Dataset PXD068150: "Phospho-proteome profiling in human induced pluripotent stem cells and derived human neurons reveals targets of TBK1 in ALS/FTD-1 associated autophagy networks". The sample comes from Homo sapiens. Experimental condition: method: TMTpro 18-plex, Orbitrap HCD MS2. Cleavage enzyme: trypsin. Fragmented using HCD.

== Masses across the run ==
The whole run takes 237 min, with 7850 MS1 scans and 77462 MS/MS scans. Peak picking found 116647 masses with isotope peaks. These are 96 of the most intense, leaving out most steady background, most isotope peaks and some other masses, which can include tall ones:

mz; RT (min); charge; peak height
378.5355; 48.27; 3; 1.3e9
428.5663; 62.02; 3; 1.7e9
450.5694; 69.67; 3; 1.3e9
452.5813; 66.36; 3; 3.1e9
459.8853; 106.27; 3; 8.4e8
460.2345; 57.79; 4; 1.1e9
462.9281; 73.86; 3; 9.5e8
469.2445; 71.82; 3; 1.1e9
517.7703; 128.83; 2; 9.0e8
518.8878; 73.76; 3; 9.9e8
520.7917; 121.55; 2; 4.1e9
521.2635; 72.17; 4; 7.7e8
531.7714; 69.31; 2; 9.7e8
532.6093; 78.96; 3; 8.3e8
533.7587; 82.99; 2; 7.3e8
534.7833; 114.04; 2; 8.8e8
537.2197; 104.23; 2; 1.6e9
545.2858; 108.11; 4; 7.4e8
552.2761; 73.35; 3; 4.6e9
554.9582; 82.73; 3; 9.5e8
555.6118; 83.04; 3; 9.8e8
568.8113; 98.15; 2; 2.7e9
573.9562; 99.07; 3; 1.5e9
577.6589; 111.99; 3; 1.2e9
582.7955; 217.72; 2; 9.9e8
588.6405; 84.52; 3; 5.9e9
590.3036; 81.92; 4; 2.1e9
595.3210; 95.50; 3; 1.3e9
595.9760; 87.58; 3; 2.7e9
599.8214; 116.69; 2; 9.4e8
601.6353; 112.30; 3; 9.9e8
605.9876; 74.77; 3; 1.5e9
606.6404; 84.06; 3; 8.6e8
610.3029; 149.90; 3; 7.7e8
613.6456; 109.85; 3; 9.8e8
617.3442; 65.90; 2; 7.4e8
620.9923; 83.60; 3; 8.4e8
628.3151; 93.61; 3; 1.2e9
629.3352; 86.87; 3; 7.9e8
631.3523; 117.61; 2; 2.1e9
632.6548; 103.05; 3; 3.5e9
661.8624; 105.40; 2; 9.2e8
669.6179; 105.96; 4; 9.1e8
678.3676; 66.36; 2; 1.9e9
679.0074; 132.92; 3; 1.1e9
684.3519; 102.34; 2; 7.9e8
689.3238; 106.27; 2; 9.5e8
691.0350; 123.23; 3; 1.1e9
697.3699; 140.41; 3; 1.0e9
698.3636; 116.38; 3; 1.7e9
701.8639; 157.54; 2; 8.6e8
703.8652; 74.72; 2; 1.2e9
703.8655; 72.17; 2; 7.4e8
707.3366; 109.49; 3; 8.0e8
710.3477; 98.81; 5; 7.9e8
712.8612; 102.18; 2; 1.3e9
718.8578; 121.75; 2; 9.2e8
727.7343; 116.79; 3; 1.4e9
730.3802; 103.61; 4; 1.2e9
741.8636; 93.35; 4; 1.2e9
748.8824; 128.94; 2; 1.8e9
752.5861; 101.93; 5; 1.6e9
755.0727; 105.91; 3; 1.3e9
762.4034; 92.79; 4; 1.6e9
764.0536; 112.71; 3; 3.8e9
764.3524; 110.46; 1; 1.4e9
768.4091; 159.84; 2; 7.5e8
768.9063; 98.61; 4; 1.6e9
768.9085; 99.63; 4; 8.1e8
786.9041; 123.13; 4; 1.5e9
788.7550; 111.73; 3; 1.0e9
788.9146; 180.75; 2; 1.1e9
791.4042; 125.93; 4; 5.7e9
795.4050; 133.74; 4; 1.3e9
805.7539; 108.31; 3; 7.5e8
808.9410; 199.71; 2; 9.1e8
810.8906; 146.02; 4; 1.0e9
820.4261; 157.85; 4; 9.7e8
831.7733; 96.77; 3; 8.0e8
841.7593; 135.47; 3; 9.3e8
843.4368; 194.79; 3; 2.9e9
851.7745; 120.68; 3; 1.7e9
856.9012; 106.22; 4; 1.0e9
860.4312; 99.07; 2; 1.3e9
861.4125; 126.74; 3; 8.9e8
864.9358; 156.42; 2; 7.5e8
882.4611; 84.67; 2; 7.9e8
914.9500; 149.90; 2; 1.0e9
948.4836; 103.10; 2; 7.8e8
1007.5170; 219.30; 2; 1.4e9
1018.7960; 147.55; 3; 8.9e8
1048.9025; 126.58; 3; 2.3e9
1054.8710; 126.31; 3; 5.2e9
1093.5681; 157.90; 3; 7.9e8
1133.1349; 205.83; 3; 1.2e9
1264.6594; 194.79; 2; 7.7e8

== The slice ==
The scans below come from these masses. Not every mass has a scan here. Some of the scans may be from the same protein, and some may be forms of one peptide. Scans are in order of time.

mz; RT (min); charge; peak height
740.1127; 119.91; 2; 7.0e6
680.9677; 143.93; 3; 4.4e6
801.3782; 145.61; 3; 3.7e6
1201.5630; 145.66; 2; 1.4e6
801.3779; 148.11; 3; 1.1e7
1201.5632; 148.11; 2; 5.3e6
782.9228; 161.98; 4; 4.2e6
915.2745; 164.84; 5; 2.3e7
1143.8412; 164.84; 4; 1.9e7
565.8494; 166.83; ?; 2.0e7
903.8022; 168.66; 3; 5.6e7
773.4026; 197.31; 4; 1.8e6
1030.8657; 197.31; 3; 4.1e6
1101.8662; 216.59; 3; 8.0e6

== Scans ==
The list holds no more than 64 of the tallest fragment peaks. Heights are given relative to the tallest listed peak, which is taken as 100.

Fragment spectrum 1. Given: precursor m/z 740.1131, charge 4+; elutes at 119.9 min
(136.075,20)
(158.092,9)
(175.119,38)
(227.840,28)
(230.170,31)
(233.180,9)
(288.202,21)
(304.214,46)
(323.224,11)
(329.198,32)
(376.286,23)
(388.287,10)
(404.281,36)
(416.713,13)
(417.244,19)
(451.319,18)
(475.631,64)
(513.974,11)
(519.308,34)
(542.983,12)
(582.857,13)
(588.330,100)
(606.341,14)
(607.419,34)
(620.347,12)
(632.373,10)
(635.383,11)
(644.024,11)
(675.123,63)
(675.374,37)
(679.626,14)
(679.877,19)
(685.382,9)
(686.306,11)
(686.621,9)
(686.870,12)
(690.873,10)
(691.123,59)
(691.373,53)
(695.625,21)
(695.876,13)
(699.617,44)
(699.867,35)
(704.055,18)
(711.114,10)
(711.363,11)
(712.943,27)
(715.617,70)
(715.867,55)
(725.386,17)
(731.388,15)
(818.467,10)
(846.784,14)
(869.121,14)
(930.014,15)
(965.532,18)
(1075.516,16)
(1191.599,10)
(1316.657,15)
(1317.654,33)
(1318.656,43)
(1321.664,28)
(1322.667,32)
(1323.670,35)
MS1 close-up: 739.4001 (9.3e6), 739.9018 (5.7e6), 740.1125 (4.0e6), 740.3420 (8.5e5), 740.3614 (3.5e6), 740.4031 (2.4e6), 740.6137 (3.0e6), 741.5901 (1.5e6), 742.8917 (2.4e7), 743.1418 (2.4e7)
Peak identities:
mz,ion
175.119,y1+ +R
607.419,y2+ +K(tmtpro)
304.214,y2++
712.943,y7++
475.631,y7+++
513.974,y8+++ +N(deam)
542.983,y9+++ +S
404.281,b1+ +(tmtpro)-V
519.308,b2+ +D
686.306,b3+ +S(ph)
158.092,y1-NH3+
588.330,b3-H3PO4+
685.382,b4-H3PO4+
376.286,a1+
715.617,p-H3PO4++++
136.075,Y immonium
715.867,p-H3PO4++++ isotope
Best hit: (tmtpro)-VDS(ph)PM(ox)AY(ph)SSN(deam)GK(tmtpro)VNDK(tmtpro)R [55%] / (tmtpro)-VDS(ph)PM(ox)AYS(ph)SNGK(tmtpro)VNDK(tmtpro)R at M+1 [5%]
Source protein: Occludin (OCLN, Q16625), if the peptide is right

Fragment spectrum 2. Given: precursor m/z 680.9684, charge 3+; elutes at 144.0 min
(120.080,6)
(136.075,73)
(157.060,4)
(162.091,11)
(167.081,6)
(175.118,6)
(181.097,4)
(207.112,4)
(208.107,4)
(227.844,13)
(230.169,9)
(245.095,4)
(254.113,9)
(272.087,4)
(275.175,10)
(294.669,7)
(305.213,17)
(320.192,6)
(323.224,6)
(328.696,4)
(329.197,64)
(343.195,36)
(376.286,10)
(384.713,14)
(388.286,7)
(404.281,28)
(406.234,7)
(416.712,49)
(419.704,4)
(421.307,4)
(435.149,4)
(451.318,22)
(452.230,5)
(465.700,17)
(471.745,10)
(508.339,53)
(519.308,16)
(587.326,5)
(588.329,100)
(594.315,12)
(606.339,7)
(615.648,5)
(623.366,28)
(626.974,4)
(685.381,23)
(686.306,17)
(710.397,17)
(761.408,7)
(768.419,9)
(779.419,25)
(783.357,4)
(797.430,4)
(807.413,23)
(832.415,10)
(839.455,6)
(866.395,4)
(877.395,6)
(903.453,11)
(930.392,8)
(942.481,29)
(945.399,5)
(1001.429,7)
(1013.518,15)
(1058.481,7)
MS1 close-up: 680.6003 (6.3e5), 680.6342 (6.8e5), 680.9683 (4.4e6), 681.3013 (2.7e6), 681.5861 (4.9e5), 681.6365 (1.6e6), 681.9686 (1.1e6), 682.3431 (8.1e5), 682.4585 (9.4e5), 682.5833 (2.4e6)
Peak identities:
mz,ion
451.318,y1+ +K(tmtpro)
508.339,y2+ +G
623.366,y3+ +N(deam)
710.397,y4+ +S
797.430,y5+ +S
404.281,b1+ +(tmtpro)-V
519.308,b2+ +D
686.306,b3+ +S(ph)
783.357,b4+ +P
930.392,b5+ +M(ox)
1001.429,b6+ +A
606.339,y3-NH3+
779.419,y5-H2O+
588.329,b3-H3PO4+
685.381,b4-H3PO4+
832.415,b5-H3PO4+
866.395,b5-CH4SO+
903.453,b6-H3PO4+
376.286,a1+
245.095,internal PM(ox)
136.075,Y immonium
305.213,whole tag
Best hit: (tmtpro)-VDS(ph)PM(ox)AY(ph)SSN(deam)GK(tmtpro) [80%]
Source protein: Occludin (OCLN, Q16625), if the peptide is right

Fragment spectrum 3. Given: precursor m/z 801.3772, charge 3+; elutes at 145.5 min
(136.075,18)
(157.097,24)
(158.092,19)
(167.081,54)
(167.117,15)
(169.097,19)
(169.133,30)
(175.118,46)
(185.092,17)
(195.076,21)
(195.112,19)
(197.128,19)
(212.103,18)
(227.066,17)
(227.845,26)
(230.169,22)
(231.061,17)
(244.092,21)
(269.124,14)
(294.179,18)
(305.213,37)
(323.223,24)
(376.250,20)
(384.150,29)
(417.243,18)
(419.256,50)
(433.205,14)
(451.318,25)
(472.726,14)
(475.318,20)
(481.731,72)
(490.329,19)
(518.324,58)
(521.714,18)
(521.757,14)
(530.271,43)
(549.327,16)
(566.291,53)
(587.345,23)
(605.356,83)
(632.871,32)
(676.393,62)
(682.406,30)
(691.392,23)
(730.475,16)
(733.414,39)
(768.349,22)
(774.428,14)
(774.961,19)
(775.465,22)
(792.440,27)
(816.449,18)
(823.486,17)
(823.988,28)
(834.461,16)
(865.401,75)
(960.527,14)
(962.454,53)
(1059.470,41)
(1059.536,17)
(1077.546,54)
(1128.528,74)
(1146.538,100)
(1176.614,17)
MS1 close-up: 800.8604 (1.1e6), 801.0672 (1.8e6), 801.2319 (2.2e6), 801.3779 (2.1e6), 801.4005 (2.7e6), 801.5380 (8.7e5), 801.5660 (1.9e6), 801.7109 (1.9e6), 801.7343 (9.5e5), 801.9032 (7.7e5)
Peak identities:
mz,ion
175.118,y1+ +R
566.291,y4+ +YVE
768.349,y6+ +SD
865.401,y7+ +P
433.205,y7++
962.454,y8+ +P
481.731,y8++
419.256,b1+ +(tmtpro)-N
518.324,b2+ +V
605.356,b3+ +S
676.393,b4+ +A
733.414,b5+ +G
834.461,b6+ +T
1077.546,b8+ +QD
1176.614,b9+ +V
158.092,y1-NH3+
472.726,y8-H2O++
1128.528,y10-H3PO4+
587.345,b3-H2O+
816.449,b6-H2O+
1059.536,b8-H2O+
490.329,a2+
157.097,internal PS-CO
167.081,internal PS-H2O
167.117,internal PP-CO
169.133,internal VP-CO
185.092,internal PS
195.112,internal PP
197.128,internal VP
244.092,internal QD
136.075,Y immonium
305.213,whole tag
Best hit: (tmtpro)-NVSAGTQDVPS(ph)PPSDYVER [98%]
Source protein: Occludin (OCLN, Q16625)

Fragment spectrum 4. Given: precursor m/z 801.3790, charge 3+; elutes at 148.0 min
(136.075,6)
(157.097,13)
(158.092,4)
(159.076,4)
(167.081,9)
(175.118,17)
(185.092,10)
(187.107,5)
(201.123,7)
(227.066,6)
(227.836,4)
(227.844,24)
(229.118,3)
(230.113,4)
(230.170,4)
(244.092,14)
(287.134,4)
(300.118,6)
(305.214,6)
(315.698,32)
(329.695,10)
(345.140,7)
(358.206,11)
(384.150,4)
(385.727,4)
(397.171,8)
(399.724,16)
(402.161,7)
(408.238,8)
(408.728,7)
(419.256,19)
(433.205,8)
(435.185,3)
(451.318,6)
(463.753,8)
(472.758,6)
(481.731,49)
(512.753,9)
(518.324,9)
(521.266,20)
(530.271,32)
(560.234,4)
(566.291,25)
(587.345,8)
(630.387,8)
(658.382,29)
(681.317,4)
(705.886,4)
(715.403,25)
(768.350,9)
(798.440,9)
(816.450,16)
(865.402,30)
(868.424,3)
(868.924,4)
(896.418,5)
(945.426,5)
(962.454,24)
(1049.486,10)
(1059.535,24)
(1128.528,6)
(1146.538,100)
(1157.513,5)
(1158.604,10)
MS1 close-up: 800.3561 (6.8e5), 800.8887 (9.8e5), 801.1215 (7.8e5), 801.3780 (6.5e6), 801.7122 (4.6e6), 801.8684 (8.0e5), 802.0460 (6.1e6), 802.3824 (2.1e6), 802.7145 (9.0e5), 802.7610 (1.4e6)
Same precursor as scan 3, but 2 min later. A modification may sit on another residue here, which would move the fragments between the two sites. Recurring here: scan 3's b2+, y1+, y4+, y6+, y7+, y7++, y8+ and y8++.
Peak identities:
mz,ion
175.118,y1+ +R
566.291,y4+ +YVE
681.317,y5+ +D
768.350,y6+ +S
865.402,y7+ +P
433.205,y7++
962.454,y8+ +P
481.731,y8++
1049.486,y9+ +S
1146.538,y10+ +P
419.256,b1+ +(tmtpro)-N
518.324,b2+ +V
1157.513,b8+
158.092,y1-NH3+
287.134,y2-NH3+
945.426,y8-NH3+
1128.528,y10-H2O+
587.345,b3-H3PO4+
658.382,b4-H3PO4+
715.403,b5-H3PO4+
816.450,b6-H3PO4+
896.418,b6-H2O+
1059.535,b8-H3PO4+
1158.604,b9-H3PO4+
157.097,internal PS-CO
159.076,internal GT
167.081,internal PS-H2O
185.092,internal PS
201.123,internal VE-CO
229.118,internal VE
230.113,internal TQ
244.092,internal QD
300.118,internal PSD
345.140,internal TQD
397.171,internal PPSD
402.161,internal GTQD
560.234,internal PPSDY
136.075,Y immonium
305.214,whole tag
Best hit: (tmtpro)-NVS(ph)AGTQDVPSPPSDYVER [99%]
Source protein: Occludin (OCLN, Q16625)

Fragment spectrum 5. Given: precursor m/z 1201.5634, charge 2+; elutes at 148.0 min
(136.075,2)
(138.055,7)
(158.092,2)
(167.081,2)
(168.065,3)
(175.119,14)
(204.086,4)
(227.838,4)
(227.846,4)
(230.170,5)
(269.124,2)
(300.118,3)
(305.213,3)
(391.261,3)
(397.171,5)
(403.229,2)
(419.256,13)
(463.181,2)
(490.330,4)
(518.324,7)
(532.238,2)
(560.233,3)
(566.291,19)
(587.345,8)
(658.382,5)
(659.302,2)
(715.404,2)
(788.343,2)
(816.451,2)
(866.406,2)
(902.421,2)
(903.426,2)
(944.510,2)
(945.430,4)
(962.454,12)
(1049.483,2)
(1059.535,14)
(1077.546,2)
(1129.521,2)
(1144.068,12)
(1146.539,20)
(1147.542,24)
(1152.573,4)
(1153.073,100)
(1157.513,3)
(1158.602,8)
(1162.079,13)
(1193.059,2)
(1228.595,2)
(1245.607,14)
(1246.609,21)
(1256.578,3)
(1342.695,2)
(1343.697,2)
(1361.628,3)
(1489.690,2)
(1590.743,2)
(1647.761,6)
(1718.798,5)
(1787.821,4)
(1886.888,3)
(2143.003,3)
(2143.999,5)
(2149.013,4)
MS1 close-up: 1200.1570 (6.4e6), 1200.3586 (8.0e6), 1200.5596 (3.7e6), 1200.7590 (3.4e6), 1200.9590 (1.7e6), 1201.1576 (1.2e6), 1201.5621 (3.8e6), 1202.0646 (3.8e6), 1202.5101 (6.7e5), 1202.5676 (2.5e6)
Same neutral mass as scan 3, at another charge, but 3 min later. A modification may sit on another residue here, which would move the fragments between the two sites. Recurring here: scan 3's b1+, b2+, y1+, y4+ and y8+.
Peak identities:
mz,ion
175.119,y1+ +R
403.229,y3+ +VE
566.291,y4+ +Y
962.454,y8+
1049.483,y9+ +S
1146.539,y10+ +P
1245.607,y11+ +V
419.256,b1+ +(tmtpro)-N
518.324,b2+ +V
1157.513,b8+
1256.578,b9+ +V
158.092,y1-NH3+
945.430,y8-NH3+
1129.521,y10-NH3+
587.345,b3-H3PO4+
658.382,b4-H3PO4+
715.404,b5-H3PO4+
816.451,b6-H3PO4+
944.510,b7-H3PO4+
1059.535,b8-H3PO4+
1158.602,b9-H3PO4+
1342.695,b11-H3PO4+
391.261,a1+
490.330,a2+
1152.573,p-H3PO4++
300.118,internal PSD
397.171,internal PPSD
463.181,internal PSDY
560.233,internal PPSDY
659.302,internal PPSDYV
136.075,Y immonium
305.213,whole tag
1147.542,y10+ isotope
1246.609,y11+ isotope
1343.697,b11-H3PO4+ isotope
Best hit: (tmtpro)-NVS(ph)AGTQDVPSPPSDYVER [98%]
Source protein: Occludin (OCLN, Q16625)

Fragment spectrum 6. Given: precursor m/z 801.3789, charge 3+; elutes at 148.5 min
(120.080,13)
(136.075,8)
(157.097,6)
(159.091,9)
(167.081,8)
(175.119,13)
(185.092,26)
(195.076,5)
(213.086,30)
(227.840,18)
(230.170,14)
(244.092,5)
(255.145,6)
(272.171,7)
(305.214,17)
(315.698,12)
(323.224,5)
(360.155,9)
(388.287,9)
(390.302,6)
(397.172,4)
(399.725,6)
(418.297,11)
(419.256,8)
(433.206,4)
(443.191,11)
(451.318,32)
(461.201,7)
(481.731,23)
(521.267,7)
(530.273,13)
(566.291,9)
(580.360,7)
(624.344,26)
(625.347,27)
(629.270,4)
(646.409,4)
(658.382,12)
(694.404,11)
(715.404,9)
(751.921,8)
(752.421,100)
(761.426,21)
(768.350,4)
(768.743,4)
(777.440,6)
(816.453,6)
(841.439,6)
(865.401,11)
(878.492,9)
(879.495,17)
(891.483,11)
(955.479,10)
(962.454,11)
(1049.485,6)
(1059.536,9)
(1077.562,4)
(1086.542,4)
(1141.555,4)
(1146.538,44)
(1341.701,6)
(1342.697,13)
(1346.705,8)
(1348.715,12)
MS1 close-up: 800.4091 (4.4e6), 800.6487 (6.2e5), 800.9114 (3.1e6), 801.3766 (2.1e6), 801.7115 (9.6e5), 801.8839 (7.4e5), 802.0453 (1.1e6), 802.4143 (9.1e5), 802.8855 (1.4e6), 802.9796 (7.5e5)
Same precursor as scan 4. Shared peaks include that scan's y4+, y6+, y7+, y7++, y8+, y8++, y9+ and y10+.
Peak identities:
mz,ion
175.119,y1+ +R
566.291,y4+ +YVE
768.350,y6+ +SD
865.401,y7+ +P
433.206,y7++
962.454,y8+ +P
481.731,y8++
1049.485,y9+ +S
1146.538,y10+ +P
419.256,b1+ +(tmtpro)-N
658.382,b4-H3PO4+
715.404,b5-H3PO4+
816.453,b6-H3PO4+
1059.536,b8-H3PO4+
1342.697,b11-H3PO4+
397.172,internal PPSD
136.075,Y immonium
305.214,whole tag
Best hit: (tmtpro)-NVS(ph)AGTQDVPSPPSDYVER [95%]
Source protein: Occludin (OCLN, Q16625)

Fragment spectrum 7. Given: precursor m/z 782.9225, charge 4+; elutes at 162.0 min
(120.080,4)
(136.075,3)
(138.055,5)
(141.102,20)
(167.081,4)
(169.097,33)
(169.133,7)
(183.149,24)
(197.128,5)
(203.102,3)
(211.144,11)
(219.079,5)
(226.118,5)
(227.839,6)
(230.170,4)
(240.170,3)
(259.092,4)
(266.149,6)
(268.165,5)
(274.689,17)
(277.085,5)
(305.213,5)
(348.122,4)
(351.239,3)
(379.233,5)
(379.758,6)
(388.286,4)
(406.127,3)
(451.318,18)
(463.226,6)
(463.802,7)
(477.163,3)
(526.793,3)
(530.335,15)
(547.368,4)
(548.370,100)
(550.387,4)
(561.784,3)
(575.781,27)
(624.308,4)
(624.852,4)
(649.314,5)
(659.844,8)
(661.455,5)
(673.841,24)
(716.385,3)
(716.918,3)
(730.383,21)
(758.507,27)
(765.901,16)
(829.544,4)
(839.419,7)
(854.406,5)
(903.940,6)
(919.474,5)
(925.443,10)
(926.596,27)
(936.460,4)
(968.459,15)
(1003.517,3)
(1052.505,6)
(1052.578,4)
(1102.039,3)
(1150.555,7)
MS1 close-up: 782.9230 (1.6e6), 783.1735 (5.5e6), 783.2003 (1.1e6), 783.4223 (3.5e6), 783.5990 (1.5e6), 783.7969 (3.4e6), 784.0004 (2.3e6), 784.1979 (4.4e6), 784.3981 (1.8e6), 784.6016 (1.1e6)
Peak identities:
mz,ion
451.318,y1+ +K(tmtpro)
548.370,y2+ +P
274.689,y2++
661.455,y3+ +L
758.507,y4+ +P
379.758,y4++
829.544,y5+ +A
926.596,y6+ +P
463.802,y6++
854.406,b4+
925.443,b5+ +A
463.226,b5++
1150.555,b7+ +PQ
575.781,b7++
624.308,b8++ +P
673.841,b9++ +V
730.383,b10++ +I
765.901,b11++ +A
839.419,b12++ +M(ox)
903.940,b13++ +E
968.459,b14++ +E
1052.505,b16++ +PA
1102.039,b17++ +V
530.335,b2-H3PO4+
1052.578,b7-H3PO4+
526.793,b7-H3PO4++
624.852,b9-H3PO4++
716.918,b11-H3PO4++
919.474,b14-H3PO4++
1003.517,b16-H3PO4++
141.102,internal AP-CO
169.097,internal AP
169.133,internal PV-CO
183.149,internal PL-CO
197.128,internal PV
211.144,internal PL
219.079,internal AM(ox)
226.118,internal PQ
259.092,internal EE
266.149,internal PAP
268.165,internal PAV
277.085,internal M(ox)E
348.122,internal AM(ox)E
379.233,internal PAPL
406.127,internal M(ox)EE
477.163,internal AM(ox)EE
305.213,whole tag
Best hit: (tmtpro)-RS(ph)PEAPQPVIAM(ox)EEPAVPAPLPK(tmtpro) [99%]
Source protein: Hematopoietic lineage cell-specific protein (HCLS1, P14317)

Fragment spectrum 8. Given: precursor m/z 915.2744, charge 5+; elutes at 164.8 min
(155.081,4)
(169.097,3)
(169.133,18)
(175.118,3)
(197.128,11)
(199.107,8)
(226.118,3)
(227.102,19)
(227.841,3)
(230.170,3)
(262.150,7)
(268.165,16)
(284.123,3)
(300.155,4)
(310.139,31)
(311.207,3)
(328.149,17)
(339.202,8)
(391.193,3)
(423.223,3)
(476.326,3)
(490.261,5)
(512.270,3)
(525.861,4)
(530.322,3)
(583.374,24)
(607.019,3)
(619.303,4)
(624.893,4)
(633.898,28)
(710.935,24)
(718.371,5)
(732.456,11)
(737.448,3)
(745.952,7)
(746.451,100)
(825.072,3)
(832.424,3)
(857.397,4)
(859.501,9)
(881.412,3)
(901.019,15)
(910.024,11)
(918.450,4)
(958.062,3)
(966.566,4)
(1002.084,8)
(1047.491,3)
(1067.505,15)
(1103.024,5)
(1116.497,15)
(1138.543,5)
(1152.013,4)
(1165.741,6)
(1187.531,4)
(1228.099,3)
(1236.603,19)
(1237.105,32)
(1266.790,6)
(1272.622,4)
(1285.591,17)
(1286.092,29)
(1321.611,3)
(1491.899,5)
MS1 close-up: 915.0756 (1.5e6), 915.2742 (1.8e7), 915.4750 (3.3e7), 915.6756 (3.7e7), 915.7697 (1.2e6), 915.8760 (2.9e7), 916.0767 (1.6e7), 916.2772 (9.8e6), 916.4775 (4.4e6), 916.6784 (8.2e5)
Peak identities:
mz,ion
175.118,y1+ +R
262.150,y2+ +S
391.193,y3+ +E
490.261,y4+ +V
619.303,y5+ +E
718.371,y6+ +V
918.450,y8+ +AE
1047.491,y9+ +E
881.412,y12++ +K(tmtpro)DS(ph)
1116.497,y16++
1152.013,y17++ +A
1187.531,y18++ +A
1285.591,y20++ +PV
857.397,y20+++
476.326,b3++ +(tmtpro)-K(tmtpro)LT
525.861,b4++ +V
1165.741,b5+ +D
583.374,b5++
1266.790,b6+ +T
633.898,b6++
710.935,b8++ +PG
1491.899,b9+ +A
746.451,b9++
859.501,b11++ +PE
910.024,b12++ +T
966.566,b13++ +L
1002.084,b14++ +A
832.424,y12-H3PO4++
1067.505,y16-H3PO4++
1103.024,y17-H3PO4++
1138.543,y18-H3PO4++
1236.603,y20-H3PO4++
624.893,b6-H2O++
737.448,b9-H2O++
901.019,b12-H2O++
155.081,internal PG
169.097,internal AP
169.133,internal PV-CO
197.128,internal PV
199.107,internal TP
226.118,internal PGA
227.102,internal PE
268.165,internal APV
300.155,internal AEV
310.139,internal PET-H2O
328.149,internal PET
339.202,internal APVA
512.270,internal PETLA
1237.105,y20-H3PO4++ isotope
1286.092,y20++ isotope
Best hit: (tmtpro)-K(tmtpro)LTVDTPGAPETLAPVAAPEEDK(tmtpro)DS(ph)EAEVEVESR [99%]
Source protein: Ski oncogene (SKI, P12755)

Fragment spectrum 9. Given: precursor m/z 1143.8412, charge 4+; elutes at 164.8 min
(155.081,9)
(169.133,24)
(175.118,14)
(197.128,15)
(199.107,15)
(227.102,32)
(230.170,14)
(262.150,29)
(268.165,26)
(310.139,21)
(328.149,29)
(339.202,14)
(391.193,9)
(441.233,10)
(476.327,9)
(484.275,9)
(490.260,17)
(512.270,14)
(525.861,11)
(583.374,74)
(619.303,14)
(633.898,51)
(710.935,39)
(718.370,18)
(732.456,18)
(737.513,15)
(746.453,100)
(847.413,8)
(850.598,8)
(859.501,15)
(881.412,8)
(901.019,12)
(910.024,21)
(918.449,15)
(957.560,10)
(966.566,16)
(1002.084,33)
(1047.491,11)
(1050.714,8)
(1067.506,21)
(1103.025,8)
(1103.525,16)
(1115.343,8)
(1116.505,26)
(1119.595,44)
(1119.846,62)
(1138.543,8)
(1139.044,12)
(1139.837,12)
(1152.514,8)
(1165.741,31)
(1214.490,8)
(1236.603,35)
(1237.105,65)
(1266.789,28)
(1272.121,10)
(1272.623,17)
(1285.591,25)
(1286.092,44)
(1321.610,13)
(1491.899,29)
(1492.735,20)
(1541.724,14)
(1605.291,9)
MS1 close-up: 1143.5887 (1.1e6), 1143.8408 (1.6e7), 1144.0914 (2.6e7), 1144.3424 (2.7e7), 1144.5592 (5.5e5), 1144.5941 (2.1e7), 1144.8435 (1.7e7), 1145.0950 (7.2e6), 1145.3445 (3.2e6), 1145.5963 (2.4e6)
Same neutral mass as scan 8, at another charge and at about the same time. The peaks in common include scan 8's y3+, y4+, y5+, y6+, y8+, y9+, y12++ and y20++.
Peak identities:
mz,ion
175.118,y1+ +R
262.150,y2+ +S
391.193,y3+ +E
490.260,y4+ +V
619.303,y5+ +E
718.370,y6+ +V
847.413,y7+ +E
918.449,y8+ +A
1047.491,y9+ +E
1214.490,y10+ +S(ph)
881.412,y12++ +K(tmtpro)D
1285.591,y20++
737.513,b1+ +(tmtpro)-K(tmtpro)
850.598,b2+ +L
476.327,b3++ +T
1050.714,b4+ +V
525.861,b4++
1165.741,b5+ +D
583.374,b5++
1266.789,b6+ +T
633.898,b6++
710.935,b8++ +PG
1491.899,b9+ +A
746.453,b9++
859.501,b11++ +PE
910.024,b12++ +T
966.566,b13++ +L
1002.084,b14++ +A
1067.506,y16-H3PO4++
1103.025,y17-H3PO4++
1138.543,y18-H3PO4++
1236.603,y20-H3PO4++
1272.121,y21-H3PO4++
901.019,b12-H2O++
957.560,b13-H2O++
155.081,internal PG
169.133,internal PV-CO
197.128,internal PV
199.107,internal TP
227.102,internal PE
268.165,internal APV
310.139,internal PET-H2O
328.149,internal PET
339.202,internal APVA
441.233,internal PETL
512.270,internal PETLA
1103.525,y17-H3PO4++ isotope
1139.044,y18-H3PO4++ isotope
1237.105,y20-H3PO4++ isotope
1272.623,y21-H3PO4++ isotope
1286.092,y20++ isotope
Best hit: (tmtpro)-K(tmtpro)LTVDTPGAPETLAPVAAPEEDK(tmtpro)DS(ph)EAEVEVESR [99%]
Source protein: Ski oncogene (SKI, P12755)

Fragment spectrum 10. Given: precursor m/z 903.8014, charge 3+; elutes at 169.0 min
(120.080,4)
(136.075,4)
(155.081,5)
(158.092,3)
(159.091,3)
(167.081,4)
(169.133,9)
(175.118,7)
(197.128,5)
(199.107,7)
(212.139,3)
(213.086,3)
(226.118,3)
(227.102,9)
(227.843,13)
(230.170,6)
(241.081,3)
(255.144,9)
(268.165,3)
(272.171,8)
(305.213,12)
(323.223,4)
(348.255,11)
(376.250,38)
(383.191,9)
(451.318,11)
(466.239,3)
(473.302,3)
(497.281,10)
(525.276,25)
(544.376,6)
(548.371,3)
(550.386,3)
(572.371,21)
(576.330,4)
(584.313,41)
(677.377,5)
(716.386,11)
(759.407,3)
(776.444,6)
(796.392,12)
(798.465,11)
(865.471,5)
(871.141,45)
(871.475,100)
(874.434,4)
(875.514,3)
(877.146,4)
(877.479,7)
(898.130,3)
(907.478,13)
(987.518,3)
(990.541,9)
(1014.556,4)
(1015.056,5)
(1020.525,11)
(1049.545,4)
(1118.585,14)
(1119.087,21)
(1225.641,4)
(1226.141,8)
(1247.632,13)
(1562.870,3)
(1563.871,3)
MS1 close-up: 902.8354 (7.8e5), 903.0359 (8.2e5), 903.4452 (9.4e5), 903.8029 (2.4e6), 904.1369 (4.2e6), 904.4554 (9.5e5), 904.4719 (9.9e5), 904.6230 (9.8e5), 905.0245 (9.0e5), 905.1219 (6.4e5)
Peak identities:
mz,ion
175.118,y1+ +R
272.171,y2+ +P
497.281,y4+ +PQ
584.313,y5+ +S
796.392,y7+ +PD
1049.545,y9+ +PR
525.276,y9++
376.250,b1+ +(tmtpro)-A
473.302,b2+ +P
572.371,b3+ +V
798.465,b5+ +PE
158.092,y1-NH3+
255.144,y2-NH3+
716.386,y13-H3PO4++
907.478,y17-H3PO4++
1020.525,y19-H3PO4++
1562.870,b13-H3PO4+
1014.556,b17-H3PO4++
348.255,a1+
544.376,a3+
871.141,p-H3PO4+++
898.130,p-NH3+++
155.081,internal PG
169.133,internal PV-CO
197.128,internal PV
199.107,internal PE-CO
213.086,internal PD
226.118,internal PQ
227.102,internal PE
268.165,internal PGL
383.191,internal PGLD
466.239,internal PRPD
305.213,whole tag
871.475,p-H3PO4+++ isotope
1015.056,b17-H3PO4++ isotope
1563.871,b13-H3PO4+ isotope
Best hit: (tmtpro)-APVPEPGLDLSLS(ph)PRPDSPQPR [75%] / (tmtpro)-APVPEPGLDLS(ph)LSPRPDSPQPR [25%]
Source protein: Protein phosphatase 1 regulatory subunit 35 (PPP1R35, Q8TAP8)

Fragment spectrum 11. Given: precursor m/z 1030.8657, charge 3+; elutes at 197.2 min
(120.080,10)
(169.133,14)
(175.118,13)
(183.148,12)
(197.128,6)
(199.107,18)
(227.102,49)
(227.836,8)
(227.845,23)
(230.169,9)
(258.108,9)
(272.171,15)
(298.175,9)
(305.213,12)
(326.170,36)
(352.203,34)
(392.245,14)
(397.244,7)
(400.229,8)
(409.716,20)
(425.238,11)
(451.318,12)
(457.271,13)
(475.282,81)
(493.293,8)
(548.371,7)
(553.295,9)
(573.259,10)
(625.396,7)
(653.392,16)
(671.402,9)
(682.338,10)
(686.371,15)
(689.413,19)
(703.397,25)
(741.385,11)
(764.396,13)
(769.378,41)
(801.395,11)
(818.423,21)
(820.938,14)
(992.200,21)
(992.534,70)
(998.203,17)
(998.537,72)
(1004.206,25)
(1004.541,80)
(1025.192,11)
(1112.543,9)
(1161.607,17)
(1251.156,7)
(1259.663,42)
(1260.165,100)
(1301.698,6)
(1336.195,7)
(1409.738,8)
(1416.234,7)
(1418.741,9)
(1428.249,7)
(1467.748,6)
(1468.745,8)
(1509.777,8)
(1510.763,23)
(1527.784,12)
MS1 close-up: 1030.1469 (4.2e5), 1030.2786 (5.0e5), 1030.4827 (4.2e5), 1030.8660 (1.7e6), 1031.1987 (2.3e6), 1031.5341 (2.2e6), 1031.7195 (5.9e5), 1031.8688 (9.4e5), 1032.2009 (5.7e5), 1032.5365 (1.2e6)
Peak identities:
mz,ion
175.118,y1+ +R
272.171,y2+ +P
400.229,y3+ +Q
703.397,y5+ +FR
352.203,y5++
818.423,y6+ +D
409.716,y6++
1527.784,y13+
764.396,y13++
820.938,y14++ +L
1161.607,y20++
1259.663,y22++ +PV
392.245,b1+ +(tmtpro)-S
573.259,b2+ +T(ph)
769.378,b4+ +PV
686.371,y5-NH3+
801.395,y6-NH3+
1112.543,y9-NH3+
1509.777,y13-H2O+
1510.763,y13-NH3+
1251.156,y22-NH3++
475.282,b2-H3PO4+
671.402,b4-H3PO4+
1409.738,b23-H3PO4++
741.385,a4+
998.203,p-H3PO4+++
1025.192,p-NH3+++
169.133,internal PV-CO
197.128,internal PV
199.107,internal PE-CO
227.102,internal PE
258.108,internal QE
326.170,internal VPE
425.238,internal VPEV
553.295,internal PEVVQ
682.338,internal PEVVQE
120.080,F immonium
305.213,whole tag
1260.165,y22++ isotope
Best hit: (tmtpro)-ST(ph)PVPEVVQELPLTSPVDDFRQPR [90%]
Source protein: Occludin (OCLN, Q16625)

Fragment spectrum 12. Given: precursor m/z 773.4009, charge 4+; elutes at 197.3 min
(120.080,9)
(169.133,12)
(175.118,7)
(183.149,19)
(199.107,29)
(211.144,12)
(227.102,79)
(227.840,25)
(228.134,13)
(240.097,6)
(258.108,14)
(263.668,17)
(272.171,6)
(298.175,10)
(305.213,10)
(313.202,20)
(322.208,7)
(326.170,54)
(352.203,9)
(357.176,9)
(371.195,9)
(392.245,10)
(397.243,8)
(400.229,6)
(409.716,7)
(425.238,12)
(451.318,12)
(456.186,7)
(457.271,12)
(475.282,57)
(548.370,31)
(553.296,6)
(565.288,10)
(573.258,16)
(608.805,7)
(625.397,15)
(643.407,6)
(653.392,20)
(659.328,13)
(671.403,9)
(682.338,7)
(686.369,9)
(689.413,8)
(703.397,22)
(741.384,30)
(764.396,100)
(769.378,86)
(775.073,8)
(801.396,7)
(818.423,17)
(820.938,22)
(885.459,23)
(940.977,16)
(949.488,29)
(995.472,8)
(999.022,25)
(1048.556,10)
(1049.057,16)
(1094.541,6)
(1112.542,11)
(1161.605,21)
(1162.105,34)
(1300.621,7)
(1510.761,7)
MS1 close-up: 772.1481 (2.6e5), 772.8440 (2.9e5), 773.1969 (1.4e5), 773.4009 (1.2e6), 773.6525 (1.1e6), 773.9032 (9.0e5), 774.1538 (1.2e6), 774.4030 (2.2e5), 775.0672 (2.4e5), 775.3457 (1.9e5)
The same neutral mass as scan 11, in a different charge state and at about the same time. Shared peaks include that scan's y3+, y5+, y5++, y6+, y6++, y13++, y14++ and y20++.
Peak identities:
mz,ion
175.118,y1+ +R
272.171,y2+ +P
400.229,y3+ +Q
703.397,y5+ +FR
352.203,y5++
818.423,y6+ +D
409.716,y6++
565.288,y9++ +PVD
608.805,y10++ +S
659.328,y11++ +T
764.396,y13++ +PL
820.938,y14++ +L
885.459,y15++ +E
949.488,y16++ +Q
999.022,y17++ +V
1048.556,y18++ +V
1161.605,y20++ +PE
392.245,b1+ +(tmtpro)-S
573.258,b2+ +T(ph)
769.378,b4+ +PV
995.472,b6+ +PE
1094.541,b7+ +V
686.369,y5-NH3+
801.396,y6-NH3+
1112.542,y9-NH3+
1300.621,y11-NH3+
1510.761,y13-NH3+
940.977,y16-NH3++
475.282,b2-H3PO4+
671.403,b4-H3PO4+
741.384,a4+
183.149,internal LP-CO
199.107,internal PE-CO
211.144,internal LP
227.102,internal PE
228.134,internal VQ
240.097,internal QE-H2O
258.108,internal QE
326.170,internal VPE
357.176,internal VQE
425.238,internal VPEV
553.296,internal PEVVQ
682.338,internal PEVVQE
120.080,F immonium
305.213,whole tag
1049.057,y18++ isotope
1162.105,y20++ isotope
Best hit: (tmtpro)-ST(ph)PVPEVVQELPLTSPVDDFRQPR [95%]
Source protein: Occludin (OCLN, Q16625)

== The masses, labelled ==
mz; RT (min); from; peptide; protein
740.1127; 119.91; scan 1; (tmtpro)-VDS(ph)PM(ox)AY(ph)SSN(deam)GK(tmtpro)VNDK(tmtpro)R (uncertain); OCLN, if the peptide is right
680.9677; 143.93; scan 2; (tmtpro)-VDS(ph)PM(ox)AY(ph)SSN(deam)GK(tmtpro) (uncertain); OCLN, if the peptide is right
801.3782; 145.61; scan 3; (tmtpro)-NVSAGTQDVPS(ph)PPSDYVER; OCLN
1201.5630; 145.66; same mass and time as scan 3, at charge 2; (tmtpro)-NVSAGTQDVPS(ph)PPSDYVER; OCLN
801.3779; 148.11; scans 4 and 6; (tmtpro)-NVS(ph)AGTQDVPSPPSDYVER; OCLN
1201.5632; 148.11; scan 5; (tmtpro)-NVS(ph)AGTQDVPSPPSDYVER; OCLN
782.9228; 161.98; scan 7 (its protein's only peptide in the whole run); (tmtpro)-RS(ph)PEAPQPVIAM(ox)EEPAVPAPLPK(tmtpro); HCLS1 (rests on one peptide)
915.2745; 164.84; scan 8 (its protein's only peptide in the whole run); (tmtpro)-K(tmtpro)LTVDTPGAPETLAPVAAPEEDK(tmtpro)DS(ph)EAEVEVESR; SKI (rests on one peptide)
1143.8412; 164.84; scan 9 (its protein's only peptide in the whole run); (tmtpro)-K(tmtpro)LTVDTPGAPETLAPVAAPEEDK(tmtpro)DS(ph)EAEVEVESR; SKI (rests on one peptide)
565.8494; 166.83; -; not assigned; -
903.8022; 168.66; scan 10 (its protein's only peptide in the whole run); (tmtpro)-APVPEPGLDLSLS(ph)PRPDSPQPR (site uncertain); PPP1R35 (rests on one peptide)
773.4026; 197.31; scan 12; (tmtpro)-ST(ph)PVPEVVQELPLTSPVDDFRQPR; OCLN
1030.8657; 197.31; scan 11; (tmtpro)-ST(ph)PVPEVVQELPLTSPVDDFRQPR; OCLN
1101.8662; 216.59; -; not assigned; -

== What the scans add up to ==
- Scans 3, 4, 5, 6, 11 and 12: 2 peptides of Occludin (OCLN, Q16625). These scans cover residues 300-318 and 344-367 of its 522 residues. Scans 1 and 2 may belong here too.